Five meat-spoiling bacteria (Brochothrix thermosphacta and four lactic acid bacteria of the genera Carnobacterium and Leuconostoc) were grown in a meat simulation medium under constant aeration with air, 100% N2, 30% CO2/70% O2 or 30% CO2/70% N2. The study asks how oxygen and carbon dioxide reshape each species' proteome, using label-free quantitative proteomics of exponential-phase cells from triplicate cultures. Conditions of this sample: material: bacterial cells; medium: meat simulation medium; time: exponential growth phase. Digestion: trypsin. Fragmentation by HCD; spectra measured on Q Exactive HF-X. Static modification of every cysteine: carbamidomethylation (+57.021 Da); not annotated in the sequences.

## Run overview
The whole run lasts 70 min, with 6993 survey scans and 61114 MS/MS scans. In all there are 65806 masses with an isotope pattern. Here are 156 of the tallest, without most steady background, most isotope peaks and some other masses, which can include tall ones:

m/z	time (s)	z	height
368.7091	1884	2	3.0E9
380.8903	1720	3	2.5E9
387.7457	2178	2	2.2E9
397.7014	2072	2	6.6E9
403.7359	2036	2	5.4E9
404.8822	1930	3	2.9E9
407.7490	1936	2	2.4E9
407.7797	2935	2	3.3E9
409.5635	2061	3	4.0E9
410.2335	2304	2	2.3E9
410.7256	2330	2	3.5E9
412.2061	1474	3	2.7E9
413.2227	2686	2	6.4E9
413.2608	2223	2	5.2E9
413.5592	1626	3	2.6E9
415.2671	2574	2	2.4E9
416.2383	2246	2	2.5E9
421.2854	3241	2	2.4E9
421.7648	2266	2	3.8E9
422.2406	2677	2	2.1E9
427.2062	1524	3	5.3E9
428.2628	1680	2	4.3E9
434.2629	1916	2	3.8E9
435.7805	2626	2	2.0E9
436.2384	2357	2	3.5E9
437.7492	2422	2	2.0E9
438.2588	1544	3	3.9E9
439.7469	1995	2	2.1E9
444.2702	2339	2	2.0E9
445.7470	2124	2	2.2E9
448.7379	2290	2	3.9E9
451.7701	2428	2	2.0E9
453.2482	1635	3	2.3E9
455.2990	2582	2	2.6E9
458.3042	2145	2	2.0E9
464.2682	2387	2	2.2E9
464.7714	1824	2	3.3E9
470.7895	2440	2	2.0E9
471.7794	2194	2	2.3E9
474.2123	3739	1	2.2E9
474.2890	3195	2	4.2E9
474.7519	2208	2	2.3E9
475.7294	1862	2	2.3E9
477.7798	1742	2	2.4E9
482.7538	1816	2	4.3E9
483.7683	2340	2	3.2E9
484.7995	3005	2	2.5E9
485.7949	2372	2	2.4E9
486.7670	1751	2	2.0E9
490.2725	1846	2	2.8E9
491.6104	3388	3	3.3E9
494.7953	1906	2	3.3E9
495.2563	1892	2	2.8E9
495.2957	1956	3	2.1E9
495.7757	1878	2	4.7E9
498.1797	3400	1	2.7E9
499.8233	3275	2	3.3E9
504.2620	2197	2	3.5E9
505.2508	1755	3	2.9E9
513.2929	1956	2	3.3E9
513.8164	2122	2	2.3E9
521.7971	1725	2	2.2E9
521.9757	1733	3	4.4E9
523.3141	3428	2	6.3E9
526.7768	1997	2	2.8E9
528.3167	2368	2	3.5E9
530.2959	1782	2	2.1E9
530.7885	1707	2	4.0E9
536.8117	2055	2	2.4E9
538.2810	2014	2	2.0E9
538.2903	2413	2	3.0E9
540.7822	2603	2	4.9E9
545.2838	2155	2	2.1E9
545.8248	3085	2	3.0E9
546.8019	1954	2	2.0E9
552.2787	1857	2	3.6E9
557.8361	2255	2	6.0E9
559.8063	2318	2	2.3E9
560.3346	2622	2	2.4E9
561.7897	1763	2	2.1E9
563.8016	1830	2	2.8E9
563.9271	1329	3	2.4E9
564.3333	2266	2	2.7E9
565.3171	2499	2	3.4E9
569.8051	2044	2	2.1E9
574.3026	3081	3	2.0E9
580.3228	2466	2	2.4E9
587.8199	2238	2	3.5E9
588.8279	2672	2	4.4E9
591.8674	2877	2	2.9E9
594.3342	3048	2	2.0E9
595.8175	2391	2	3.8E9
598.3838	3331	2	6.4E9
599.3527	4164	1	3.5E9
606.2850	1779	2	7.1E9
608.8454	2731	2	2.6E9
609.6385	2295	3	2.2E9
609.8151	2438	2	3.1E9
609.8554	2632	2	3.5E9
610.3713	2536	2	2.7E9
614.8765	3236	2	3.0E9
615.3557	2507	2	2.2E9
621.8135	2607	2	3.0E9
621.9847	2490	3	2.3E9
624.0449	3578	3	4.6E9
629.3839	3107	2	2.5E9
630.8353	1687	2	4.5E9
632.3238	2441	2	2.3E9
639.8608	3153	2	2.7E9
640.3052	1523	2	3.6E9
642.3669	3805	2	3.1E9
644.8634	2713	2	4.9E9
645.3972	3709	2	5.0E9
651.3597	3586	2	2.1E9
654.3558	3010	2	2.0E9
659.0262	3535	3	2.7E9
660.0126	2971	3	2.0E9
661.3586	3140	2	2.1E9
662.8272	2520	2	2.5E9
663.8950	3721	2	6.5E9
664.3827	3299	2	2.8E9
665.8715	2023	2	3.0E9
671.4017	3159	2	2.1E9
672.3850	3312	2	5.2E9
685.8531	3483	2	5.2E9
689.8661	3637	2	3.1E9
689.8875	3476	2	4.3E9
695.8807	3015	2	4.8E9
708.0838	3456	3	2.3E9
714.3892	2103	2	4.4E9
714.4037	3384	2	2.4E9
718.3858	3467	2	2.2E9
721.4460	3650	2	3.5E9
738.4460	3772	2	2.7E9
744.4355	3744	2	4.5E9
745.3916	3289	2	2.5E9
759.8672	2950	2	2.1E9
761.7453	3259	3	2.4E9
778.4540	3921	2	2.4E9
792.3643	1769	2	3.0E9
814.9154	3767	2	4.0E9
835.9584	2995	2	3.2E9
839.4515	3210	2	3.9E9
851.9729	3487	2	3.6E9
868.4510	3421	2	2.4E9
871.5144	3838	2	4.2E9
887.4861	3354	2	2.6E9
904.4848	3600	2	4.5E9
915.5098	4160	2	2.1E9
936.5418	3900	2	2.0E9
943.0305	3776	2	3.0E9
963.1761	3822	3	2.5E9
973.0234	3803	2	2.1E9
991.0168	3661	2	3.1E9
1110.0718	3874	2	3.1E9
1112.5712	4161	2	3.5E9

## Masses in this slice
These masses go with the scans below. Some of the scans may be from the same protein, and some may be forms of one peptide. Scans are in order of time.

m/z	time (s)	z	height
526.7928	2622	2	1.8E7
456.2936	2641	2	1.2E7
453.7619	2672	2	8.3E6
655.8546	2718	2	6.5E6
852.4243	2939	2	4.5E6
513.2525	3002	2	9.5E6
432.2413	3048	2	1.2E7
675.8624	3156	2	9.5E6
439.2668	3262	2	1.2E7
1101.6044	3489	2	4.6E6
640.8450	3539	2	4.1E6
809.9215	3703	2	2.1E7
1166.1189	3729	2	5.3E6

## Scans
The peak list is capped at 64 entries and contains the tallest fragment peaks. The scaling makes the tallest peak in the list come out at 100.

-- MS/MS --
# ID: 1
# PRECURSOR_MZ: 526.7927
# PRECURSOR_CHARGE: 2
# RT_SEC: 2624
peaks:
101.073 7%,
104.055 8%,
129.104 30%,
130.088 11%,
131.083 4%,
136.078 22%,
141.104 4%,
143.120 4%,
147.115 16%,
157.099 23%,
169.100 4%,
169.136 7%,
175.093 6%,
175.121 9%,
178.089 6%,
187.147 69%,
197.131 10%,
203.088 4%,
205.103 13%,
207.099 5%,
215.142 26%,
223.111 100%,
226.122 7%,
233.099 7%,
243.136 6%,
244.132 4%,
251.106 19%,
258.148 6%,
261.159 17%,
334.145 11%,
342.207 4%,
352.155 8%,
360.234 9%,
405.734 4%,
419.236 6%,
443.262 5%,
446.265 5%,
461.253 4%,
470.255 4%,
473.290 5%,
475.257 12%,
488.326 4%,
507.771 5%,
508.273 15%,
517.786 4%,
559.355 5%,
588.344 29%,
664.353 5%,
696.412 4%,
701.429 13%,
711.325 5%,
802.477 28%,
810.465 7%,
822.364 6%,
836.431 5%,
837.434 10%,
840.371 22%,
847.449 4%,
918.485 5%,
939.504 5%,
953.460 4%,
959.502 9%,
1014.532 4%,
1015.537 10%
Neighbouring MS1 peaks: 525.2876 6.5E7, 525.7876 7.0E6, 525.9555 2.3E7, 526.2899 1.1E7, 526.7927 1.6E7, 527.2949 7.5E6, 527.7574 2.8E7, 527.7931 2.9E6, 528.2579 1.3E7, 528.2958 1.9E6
Best match: SYTILDVNK [0.99]
Fragment matches: y1 at 147.115, y2 at 261.159, y4 at 475.257, y5 at 588.344, y6 at 701.429, y7 at 802.477, b2 at 251.106, b3 at 352.155, y1-H2O at 129.104, y1-NH3 at 130.088, y2-NH3 at 244.132, b3-H2O at 334.145, a2 at 223.111, prec-H2O^2+ at 517.786, int(TI-CO) at 187.147, int(TI-H2O) at 197.131, int(TI) at 215.142, int(ILD) at 342.207, immonium Y at 136.078

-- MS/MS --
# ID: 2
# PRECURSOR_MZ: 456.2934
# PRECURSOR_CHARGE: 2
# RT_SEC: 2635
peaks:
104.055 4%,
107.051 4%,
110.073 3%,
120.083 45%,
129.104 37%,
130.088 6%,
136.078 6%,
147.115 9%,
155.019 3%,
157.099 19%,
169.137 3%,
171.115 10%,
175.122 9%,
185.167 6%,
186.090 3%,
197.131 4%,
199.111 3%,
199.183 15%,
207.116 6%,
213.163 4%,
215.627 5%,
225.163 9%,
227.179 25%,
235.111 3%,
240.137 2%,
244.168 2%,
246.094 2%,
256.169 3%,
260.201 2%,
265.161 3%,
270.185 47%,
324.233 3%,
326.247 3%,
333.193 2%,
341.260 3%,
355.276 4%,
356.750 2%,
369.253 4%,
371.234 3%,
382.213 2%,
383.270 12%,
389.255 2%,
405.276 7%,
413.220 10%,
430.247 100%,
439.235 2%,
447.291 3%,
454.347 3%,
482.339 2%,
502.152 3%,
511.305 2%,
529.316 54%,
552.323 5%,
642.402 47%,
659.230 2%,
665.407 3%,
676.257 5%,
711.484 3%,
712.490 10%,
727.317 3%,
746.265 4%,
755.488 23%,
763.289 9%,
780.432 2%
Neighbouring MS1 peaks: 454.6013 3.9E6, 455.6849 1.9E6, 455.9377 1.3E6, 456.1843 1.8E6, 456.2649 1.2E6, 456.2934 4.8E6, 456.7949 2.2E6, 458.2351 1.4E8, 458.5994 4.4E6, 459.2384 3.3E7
Best match: GVLLVPGTR [0.99]
Fragment matches: y1 at 175.122, y3 at 333.193, y4 at 430.247, y4^2+ at 215.627, y5 at 529.316, y5^2+ at 265.161, y6 at 642.402, y7 at 755.488, b2 at 157.099, b3 at 270.185, b4 at 383.270, b5 at 482.339, y4-NH3 at 413.220, y4-NH3^2+ at 207.116, y5-H2O at 511.305, a2 at 129.104, a4 at 355.276, a5 at 454.347, prec-H2O^2+ at 447.291, int(VP-CO) at 169.137, int(VL-CO) at 185.167, int(VP) at 197.131, int(LL-CO) at 199.183, int(VL) at 213.163, int(LL) at 227.179, int(VLL) at 326.247

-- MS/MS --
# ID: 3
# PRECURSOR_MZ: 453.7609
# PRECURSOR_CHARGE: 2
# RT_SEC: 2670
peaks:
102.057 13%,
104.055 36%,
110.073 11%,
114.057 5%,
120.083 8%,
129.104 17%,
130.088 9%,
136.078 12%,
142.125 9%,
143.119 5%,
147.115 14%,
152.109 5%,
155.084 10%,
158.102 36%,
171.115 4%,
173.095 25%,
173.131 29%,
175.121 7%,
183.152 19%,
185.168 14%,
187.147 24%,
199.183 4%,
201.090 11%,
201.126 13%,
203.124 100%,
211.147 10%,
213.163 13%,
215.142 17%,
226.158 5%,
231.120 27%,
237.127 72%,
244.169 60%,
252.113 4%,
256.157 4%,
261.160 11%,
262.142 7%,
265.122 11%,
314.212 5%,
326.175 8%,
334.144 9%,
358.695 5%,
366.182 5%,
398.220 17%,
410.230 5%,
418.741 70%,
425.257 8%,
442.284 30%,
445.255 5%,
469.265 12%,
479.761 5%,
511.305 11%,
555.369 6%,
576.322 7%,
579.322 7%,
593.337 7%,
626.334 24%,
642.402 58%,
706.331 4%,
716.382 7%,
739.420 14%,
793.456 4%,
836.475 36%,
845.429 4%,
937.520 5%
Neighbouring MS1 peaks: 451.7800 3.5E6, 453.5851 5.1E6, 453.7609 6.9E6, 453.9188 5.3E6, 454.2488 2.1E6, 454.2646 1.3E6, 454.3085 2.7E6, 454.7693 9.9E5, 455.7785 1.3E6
Best match: TYSLPGLR [0.98]
Fragment matches: y1 at 175.121, y4 at 442.284, y5 at 555.369, y6 at 642.402, b2 at 265.122, y4-NH3 at 425.257, b3-H2O at 334.144, a2 at 237.127, immonium Y at 136.078

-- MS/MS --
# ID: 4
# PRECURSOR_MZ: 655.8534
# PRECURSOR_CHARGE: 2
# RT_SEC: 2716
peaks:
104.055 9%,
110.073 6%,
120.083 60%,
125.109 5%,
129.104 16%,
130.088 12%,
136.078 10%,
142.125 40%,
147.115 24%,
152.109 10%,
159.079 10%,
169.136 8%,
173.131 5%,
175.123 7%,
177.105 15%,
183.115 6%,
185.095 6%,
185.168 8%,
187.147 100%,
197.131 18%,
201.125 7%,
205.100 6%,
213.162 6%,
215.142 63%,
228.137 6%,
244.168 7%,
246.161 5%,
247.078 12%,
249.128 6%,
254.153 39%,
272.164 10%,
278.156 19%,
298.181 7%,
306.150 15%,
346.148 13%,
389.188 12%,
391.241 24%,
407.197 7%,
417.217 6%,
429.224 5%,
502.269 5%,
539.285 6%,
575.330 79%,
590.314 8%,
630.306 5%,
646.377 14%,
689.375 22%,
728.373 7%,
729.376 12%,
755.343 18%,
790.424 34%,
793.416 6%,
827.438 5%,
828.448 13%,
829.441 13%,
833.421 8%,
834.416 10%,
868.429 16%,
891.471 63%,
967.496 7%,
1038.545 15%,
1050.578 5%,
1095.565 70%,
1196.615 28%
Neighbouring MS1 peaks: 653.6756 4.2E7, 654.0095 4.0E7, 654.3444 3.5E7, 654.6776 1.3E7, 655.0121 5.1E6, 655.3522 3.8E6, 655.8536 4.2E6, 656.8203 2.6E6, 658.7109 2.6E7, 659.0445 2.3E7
Best match: ITGFTTNPSLMK selected as M+1 [0.99]
Fragment matches: y1 at 147.115, y2 at 278.156, y3 at 391.241, y5 at 575.330, y6 at 689.375, y7 at 790.424, y8 at 891.471, y9 at 1038.545, y10 at 1095.565, y11 at 1196.615, b2 at 215.142, b3 at 272.164, y1-H2O at 129.104, y1-NH3 at 130.088, y10-H2O^2+ at 539.285, b2-H2O at 197.131, b3-H2O at 254.153, b5-H2O at 502.269, a2 at 187.147, a3 at 244.168, int(TG) at 159.079, int(SL-CO) at 173.131, int(GF-CO) at 177.105, int(SL-H2O) at 183.115, int(PS) at 185.095, int(SL) at 201.125, int(GF) at 205.100, int(FT) at 249.128, int(PSL) at 298.181, int(TGF) at 306.150, int(TGFT) at 407.197, int(PSLM) at 429.224, immonium M at 104.055, immonium F at 120.083

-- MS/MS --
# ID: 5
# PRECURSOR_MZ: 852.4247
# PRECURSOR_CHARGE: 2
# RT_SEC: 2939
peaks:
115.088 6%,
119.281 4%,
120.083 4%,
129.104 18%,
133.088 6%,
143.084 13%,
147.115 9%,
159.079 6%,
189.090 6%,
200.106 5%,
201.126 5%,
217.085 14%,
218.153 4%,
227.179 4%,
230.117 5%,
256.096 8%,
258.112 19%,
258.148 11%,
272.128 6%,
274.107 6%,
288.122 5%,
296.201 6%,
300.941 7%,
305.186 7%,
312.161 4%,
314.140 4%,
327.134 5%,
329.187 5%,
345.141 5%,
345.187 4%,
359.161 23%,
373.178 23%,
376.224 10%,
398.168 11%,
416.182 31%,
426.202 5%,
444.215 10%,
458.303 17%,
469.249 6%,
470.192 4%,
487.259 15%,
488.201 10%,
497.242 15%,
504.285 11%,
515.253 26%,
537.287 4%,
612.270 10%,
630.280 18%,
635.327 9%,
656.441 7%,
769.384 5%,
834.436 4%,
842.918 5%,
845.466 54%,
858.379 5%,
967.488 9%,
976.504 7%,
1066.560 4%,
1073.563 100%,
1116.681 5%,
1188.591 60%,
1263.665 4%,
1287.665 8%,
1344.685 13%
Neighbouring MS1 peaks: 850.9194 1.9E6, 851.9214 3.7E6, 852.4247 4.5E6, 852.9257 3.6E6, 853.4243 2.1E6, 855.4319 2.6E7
Best match: AADTGVDPMPLMQASAK selected as M+1 [0.99]
Fragment matches: y1 at 147.115, y2 at 218.153, y3 at 305.186, y4 at 376.224, y5 at 504.285, y6 at 635.327, y8 at 845.466, y9 at 976.504, y10 at 1073.563, y10^2+ at 537.287, y11 at 1188.591, y12 at 1287.665, y13 at 1344.685, b2 at 143.084, b3 at 258.112, b4 at 359.161, b5 at 416.182, b6 at 515.253, b7 at 630.280, b9 at 858.379, y1-H2O at 129.104, y2-NH3 at 201.126, y5-NH3 at 487.259, b6-H2O at 497.242, b7-H2O at 612.270, a2 at 115.088, a3 at 230.117, prec-H2O^2+ at 842.918, int(TG) at 159.079, int(DT-CO) at 189.090, int(QA) at 200.106, int(DT) at 217.085, int(DTG-H2O) at 256.096, int(TGV) at 258.148, int(GVD) at 272.128, int(DTG) at 274.107, int(ADT) at 288.122, int(VDP) at 312.161, int(DTGV) at 373.178

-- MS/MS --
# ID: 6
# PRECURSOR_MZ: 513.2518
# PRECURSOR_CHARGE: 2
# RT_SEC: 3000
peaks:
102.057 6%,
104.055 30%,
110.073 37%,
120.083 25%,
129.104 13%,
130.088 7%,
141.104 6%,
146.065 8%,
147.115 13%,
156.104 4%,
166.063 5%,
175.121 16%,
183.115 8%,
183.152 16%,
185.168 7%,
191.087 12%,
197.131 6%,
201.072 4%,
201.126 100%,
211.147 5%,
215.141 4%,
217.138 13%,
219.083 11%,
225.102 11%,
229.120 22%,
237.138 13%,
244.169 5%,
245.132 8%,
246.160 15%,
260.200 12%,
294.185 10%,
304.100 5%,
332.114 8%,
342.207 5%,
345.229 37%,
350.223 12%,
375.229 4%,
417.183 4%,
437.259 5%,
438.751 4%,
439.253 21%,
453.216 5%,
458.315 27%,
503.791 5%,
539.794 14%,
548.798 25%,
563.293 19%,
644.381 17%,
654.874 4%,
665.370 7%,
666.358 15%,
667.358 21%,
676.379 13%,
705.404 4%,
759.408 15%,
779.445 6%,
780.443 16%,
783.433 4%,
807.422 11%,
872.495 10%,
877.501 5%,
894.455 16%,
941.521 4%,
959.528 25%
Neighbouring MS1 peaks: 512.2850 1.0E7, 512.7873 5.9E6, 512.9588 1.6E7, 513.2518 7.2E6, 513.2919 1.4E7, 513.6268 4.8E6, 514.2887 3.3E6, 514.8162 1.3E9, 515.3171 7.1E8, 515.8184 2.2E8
Best match: MSMIGMDLK [0.99]
Fragment matches: y1 at 147.115, y2 at 260.200, y3 at 375.229, y5 at 563.293, y6 at 676.379, y7 at 807.422, y8 at 894.455, b2 at 219.083, y1-H2O at 129.104, y1-NH3 at 130.088, b2-H2O at 201.072, b3-H2O at 332.114, a2 at 191.087, immonium M at 104.055

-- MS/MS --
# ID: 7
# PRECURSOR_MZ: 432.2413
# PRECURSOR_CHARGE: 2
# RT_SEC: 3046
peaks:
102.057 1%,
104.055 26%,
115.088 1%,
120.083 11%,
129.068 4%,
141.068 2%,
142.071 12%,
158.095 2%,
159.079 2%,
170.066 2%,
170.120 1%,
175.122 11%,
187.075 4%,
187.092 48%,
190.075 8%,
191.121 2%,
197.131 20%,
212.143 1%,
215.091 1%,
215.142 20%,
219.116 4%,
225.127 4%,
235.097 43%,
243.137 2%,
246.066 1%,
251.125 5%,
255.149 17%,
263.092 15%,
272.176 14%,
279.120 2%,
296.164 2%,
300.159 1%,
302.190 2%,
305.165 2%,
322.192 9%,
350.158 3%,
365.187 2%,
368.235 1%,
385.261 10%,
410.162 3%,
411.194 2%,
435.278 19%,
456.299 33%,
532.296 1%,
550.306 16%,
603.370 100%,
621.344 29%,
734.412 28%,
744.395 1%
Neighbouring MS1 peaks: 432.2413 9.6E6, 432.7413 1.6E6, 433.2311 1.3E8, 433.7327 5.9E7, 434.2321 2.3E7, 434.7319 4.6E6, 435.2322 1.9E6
Best match: EIADLFR [0.98]
Fragment matches: y1 at 175.122, y2 at 322.192, y3 at 435.278, y4 at 550.306, y5 at 621.344, b2 at 243.137, y1-NH3 at 158.095, y2-NH3 at 305.165, y4-H2O at 532.296, b2-H2O at 225.127, b3-H2O at 296.164, b4-H2O at 411.194, a1 at 102.057, a2 at 215.142, int(IAD) at 300.159, immonium F at 120.083
Likely interfering peptide: MMFAIPR, 2+, precursor 433.23. Ions: b2 at 263.092, y2 at 272.176, y3 at 385.261, b3 at 410.162, y4 at 456.299, y5 at 603.370, y6 at 734.412

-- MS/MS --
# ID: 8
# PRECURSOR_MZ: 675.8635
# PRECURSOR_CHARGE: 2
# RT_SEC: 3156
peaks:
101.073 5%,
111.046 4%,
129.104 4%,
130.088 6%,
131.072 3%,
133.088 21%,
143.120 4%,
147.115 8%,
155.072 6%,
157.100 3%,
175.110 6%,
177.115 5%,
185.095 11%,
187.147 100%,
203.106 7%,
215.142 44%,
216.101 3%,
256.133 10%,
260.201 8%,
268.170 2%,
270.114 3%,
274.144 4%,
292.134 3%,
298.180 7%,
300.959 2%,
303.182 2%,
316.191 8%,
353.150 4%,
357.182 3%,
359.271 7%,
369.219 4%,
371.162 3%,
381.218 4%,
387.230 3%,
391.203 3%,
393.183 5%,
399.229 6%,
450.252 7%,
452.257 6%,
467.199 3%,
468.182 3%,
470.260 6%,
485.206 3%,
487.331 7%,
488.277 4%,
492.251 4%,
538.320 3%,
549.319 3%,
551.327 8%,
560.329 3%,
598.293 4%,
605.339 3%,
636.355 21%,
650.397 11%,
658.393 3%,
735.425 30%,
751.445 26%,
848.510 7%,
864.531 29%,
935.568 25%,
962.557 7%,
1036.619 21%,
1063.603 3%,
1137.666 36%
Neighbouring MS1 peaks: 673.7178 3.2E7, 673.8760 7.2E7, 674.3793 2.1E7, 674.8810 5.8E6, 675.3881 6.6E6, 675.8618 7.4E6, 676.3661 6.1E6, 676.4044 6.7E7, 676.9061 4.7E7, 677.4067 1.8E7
Best match: EGTTNIVSVFAGR [0.90]
Fragment matches: y3 at 303.182, y4 at 450.252, y5 at 549.319, y6 at 636.355, y7 at 735.425, y8 at 848.510, y9 at 962.557, y10 at 1063.603, b3-H2O at 270.114, b4-H2O at 371.162, b5-H2O at 485.206, b6-H2O at 598.293
Likely interfering peptide: TLTTALTYQVLK, 2+, precursor 676.41. Ions: y1 at 147.115, b2 at 215.142, y2 at 260.201, b3 at 316.191, y3 at 359.271, y4 at 487.331, b5 at 488.277, y5 at 650.397, y6 at 751.445, y7 at 864.531, y8 at 935.568, y9 at 1036.619, y10 at 1137.666

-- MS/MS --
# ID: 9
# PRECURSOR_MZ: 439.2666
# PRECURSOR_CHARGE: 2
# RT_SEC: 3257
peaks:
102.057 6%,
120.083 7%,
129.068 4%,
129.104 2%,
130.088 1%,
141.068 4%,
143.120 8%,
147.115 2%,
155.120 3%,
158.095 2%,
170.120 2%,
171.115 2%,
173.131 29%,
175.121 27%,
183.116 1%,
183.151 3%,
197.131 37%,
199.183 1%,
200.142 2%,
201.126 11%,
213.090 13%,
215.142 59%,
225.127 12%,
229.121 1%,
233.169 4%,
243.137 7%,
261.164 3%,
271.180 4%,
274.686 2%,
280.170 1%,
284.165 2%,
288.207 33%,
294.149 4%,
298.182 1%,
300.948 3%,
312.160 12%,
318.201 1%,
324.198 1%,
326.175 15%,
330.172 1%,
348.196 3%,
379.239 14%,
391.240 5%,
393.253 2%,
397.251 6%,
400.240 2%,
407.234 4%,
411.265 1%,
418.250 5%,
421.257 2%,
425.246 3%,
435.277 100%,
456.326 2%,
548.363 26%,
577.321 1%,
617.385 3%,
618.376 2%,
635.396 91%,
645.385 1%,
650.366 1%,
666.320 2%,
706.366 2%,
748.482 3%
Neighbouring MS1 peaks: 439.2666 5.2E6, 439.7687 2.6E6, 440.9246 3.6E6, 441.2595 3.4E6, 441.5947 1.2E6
Best match: ELSLFLR [0.98]
Fragment matches: y1 at 175.121, y2 at 288.207, y3 at 435.277, y4 at 548.363, y4^2+ at 274.686, y5 at 635.396, y5^2+ at 318.201, y6 at 748.482, b2 at 243.137, b3 at 330.172, y1-NH3 at 158.095, y2-NH3 at 271.180, y3-NH3 at 418.250, y5-H2O at 617.385, b2-H2O at 225.127, b3-H2O at 312.160, b4-H2O at 425.246, a1 at 102.057, a2 at 215.142, int(LS-CO) at 173.131, int(LS-H2O) at 183.116, int(LS) at 201.126, int(LF-CO) at 233.169, int(LF) at 261.164, int(SLF) at 348.196, immonium F at 120.083

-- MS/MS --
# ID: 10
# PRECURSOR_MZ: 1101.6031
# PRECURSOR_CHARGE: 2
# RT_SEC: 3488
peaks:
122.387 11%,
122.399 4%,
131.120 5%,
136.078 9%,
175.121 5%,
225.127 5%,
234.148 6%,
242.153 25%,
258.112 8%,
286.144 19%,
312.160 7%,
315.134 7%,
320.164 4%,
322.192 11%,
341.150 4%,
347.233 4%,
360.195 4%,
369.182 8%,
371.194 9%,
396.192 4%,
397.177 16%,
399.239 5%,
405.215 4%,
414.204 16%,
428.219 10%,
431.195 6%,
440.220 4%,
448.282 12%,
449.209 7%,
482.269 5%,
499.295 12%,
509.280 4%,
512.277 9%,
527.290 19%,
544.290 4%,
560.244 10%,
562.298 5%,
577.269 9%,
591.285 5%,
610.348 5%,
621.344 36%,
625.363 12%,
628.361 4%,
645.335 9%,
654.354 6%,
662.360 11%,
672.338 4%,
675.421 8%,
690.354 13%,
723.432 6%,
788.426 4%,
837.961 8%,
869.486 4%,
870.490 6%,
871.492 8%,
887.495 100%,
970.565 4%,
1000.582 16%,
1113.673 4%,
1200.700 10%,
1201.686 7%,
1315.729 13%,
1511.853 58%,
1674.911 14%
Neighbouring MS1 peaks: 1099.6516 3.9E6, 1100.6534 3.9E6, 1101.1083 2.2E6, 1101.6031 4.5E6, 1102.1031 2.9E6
Best match: IQEGVYPVDSLIPDQVTLSK selected as M+1 [0.99]
Fragment matches: y2 at 234.148, y3 at 347.233, y4 at 448.282, y8 at 887.495, y9 at 1000.582, y10 at 1113.673, y11 at 1200.700, y12 at 1315.729, y14 at 1511.853, y15 at 1674.911, y15^2+ at 837.961, b2 at 242.153, b3 at 371.194, b4 at 428.219, b5 at 527.290, b6 at 690.354, y8-H2O at 869.486, b2-NH3 at 225.127, b5-H2O at 509.280, b6-H2O at 672.338, a5 at 499.295, a6 at 662.360, int(QE) at 258.112, int(EGV) at 286.144, int(PVD) at 312.160, int(QEG) at 315.134, int(GVY) at 320.164, int(PDQ) at 341.150, int(VYP) at 360.195, int(QEGV) at 414.204, int(PDQV) at 440.220, int(EGVY) at 449.209, int(PVDSL) at 512.277, int(PVDSLI) at 625.363, int(PDQVTL) at 654.354, immonium Y at 136.078, y8-H2O M+1 at 870.490

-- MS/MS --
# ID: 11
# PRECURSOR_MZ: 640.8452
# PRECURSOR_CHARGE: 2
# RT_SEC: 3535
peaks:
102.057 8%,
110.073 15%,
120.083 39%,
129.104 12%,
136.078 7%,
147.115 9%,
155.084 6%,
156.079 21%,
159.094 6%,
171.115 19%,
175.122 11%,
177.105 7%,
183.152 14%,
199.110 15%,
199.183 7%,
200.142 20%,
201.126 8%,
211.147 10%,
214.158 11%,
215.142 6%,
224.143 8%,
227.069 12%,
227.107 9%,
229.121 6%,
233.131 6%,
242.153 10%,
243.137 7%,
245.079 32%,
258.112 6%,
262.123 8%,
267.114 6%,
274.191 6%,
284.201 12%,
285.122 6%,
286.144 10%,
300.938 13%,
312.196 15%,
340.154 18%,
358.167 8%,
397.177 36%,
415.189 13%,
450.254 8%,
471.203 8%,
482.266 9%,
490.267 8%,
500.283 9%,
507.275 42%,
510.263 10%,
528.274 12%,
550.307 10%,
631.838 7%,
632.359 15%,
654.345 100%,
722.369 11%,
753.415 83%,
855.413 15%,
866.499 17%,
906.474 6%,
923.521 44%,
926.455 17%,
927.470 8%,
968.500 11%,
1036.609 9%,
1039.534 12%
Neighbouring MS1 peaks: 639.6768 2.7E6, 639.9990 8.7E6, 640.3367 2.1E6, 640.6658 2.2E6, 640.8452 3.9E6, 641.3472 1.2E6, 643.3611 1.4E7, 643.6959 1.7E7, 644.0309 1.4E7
Best match: EDLGLVFGGAFR [0.99]
Fragment matches: y1 at 175.122, y4 at 450.254, y5 at 507.275, y6 at 654.345, y7 at 753.415, y8 at 866.499, y9 at 923.521, y10 at 1036.609, b2 at 245.079, b3 at 358.167, b4 at 415.189, b5 at 528.274, b2-H2O at 227.069, b3-H2O at 340.154, b4-H2O at 397.177, b5-H2O at 510.263, a1 at 102.057, prec-H2O^2+ at 631.838, int(LG) at 171.115, int(DL-CO) at 201.126, int(DL) at 229.121, int(FGG) at 262.123, int(LGL) at 284.201, int(DLG) at 286.144, immonium F at 120.083

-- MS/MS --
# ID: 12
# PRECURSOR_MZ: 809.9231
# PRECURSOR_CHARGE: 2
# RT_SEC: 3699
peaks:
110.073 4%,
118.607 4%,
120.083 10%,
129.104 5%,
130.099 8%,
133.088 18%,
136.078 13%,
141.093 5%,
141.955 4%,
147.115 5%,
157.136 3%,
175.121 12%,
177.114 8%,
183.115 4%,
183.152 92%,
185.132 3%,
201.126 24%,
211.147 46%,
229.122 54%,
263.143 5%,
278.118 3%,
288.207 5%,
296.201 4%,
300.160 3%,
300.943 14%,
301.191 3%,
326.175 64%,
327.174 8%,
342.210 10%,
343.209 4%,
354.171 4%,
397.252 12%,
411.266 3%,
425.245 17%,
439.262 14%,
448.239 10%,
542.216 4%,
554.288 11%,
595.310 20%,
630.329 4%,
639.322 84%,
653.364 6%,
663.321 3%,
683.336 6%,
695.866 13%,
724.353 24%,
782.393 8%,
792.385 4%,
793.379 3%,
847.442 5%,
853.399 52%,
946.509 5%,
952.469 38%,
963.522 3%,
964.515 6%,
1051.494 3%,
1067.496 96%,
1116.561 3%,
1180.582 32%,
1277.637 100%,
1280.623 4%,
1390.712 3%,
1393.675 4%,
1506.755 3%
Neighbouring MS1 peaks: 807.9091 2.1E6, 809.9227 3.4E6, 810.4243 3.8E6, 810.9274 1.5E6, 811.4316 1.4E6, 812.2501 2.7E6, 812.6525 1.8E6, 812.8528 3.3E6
Best match: LDIPIDVEEFCLR [0.99]
Fragment matches: y1 at 175.121, y2 at 288.207, y3 at 448.239, y4 at 595.310, y5 at 724.353, y6 at 853.399, y7 at 952.469, y8 at 1067.496, y9 at 1180.582, y10 at 1277.637, y10^2+ at 639.322, y11 at 1390.712, y11^2+ at 695.866, b2 at 229.122, b3 at 342.210, b4 at 439.262, a2 at 201.126, a4 at 411.266, int(IP-CO) at 183.152, int(IP) at 211.147, int(DIP) at 326.175, int(PIDV) at 425.245, int(PIDVE) at 554.288, int(PIDVEE) at 683.336, immonium F at 120.083

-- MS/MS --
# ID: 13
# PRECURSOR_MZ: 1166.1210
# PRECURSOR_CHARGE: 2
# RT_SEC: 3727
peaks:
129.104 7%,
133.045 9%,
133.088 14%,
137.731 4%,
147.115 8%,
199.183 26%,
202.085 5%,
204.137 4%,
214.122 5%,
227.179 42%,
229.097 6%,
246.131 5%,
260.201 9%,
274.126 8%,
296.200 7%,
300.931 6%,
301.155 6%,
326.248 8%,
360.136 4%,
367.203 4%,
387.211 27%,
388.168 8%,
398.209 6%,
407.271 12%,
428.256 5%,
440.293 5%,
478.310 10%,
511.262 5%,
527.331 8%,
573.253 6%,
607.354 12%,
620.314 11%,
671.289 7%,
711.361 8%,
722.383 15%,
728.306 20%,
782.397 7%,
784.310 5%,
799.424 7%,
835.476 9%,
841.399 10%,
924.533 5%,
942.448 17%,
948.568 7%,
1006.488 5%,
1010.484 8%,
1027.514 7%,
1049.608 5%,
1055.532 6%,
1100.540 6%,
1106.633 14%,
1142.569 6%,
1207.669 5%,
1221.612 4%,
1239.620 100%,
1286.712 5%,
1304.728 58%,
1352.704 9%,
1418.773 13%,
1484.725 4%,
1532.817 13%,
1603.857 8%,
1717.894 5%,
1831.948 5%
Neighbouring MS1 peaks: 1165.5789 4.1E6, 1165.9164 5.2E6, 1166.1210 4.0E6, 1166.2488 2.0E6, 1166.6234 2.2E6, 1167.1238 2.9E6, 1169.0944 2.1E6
Best match: LICLNNANNPTGTLLDEAFLK [0.99]
Fragment matches: y1 at 147.115, y2 at 260.201, y3 at 407.271, y4 at 478.310, y5 at 607.354, y6 at 722.383, y9 at 1049.608, y10 at 1106.633, y11 at 1207.669, y12 at 1304.728, y13 at 1418.773, y14 at 1532.817, y15 at 1603.857, y16 at 1717.894, y17 at 1831.948, b2 at 227.179, b3 at 387.211, b7 at 799.424, b9 at 1027.514, y1-H2O at 129.104, y12-H2O at 1286.712, b6-NH3 at 711.361, b7-NH3 at 782.397, b9-NH3 at 1010.484, a2 at 199.183, int(NN) at 229.097, int(IC-CO) at 246.131, int(IC) at 274.126, int(CLN) at 388.168, immonium C(cam) at 133.045

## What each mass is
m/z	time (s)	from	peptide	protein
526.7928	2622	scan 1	SYTILDVNK	GntR family transcriptional regulator (A0AAW8R8F4)
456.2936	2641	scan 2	GVLLVPGTR	Aminotransferase (A0A7Z8CYZ9)
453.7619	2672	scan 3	TYSLPGLR	Aminotransferase (A0A7Z8CYZ9)
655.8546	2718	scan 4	ITGFTTNPSLMK selected as M+1	Transaldolase (A0A2R8A3V5)
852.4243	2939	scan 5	AADTGVDPMPLMQASAK selected as M+1	Transaldolase (A0A2R8A3V5)
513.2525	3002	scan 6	MSMIGMDLK	Transaldolase (A0A2R8A3V5)
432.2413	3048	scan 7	EIADLFR	Aminotransferase (A0A7Z8CYZ9)
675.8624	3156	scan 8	EGTTNIVSVFAGR	Transaldolase (A0A2R8A3V5)
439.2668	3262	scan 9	ELSLFLR	Aminotransferase (A0A7Z8CYZ9)
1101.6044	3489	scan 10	IQEGVYPVDSLIPDQVTLSK selected as M+1	GntR family transcriptional regulator (A0AAW8R8F4)
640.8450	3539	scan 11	EDLGLVFGGAFR	GntR family transcriptional regulator (A0AAW8R8F4)
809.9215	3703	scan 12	LDIPIDVEEFCLR	Aminotransferase (A0A7Z8CYZ9)
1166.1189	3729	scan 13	LICLNNANNPTGTLLDEAFLK	Aminotransferase (A0A7Z8CYZ9)

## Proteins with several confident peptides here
- Scans 1, 10 and 11: 3 peptides of GntR family transcriptional regulator (MX635_02925, A0AAW8R8F4). These scans cover residues 15-34, 166-177 and 228-236 of its 238 residues.
- Scans 2, 3, 7, 9, 12 and 13: 6 peptides of Aminotransferase (CKN69_07635, A0A7Z8CYZ9). These scans cover residues 156-176, 223-230, 239-245, 313-325, 331-339 and 363-369 of its 373 residues.
- Scans 4, 5, 6 and 8: 4 peptides of Transaldolase (CKN69_07175, A0A2R8A3V5). These scans cover residues 28-39, 136-165 and 207-215 of its 237 residues.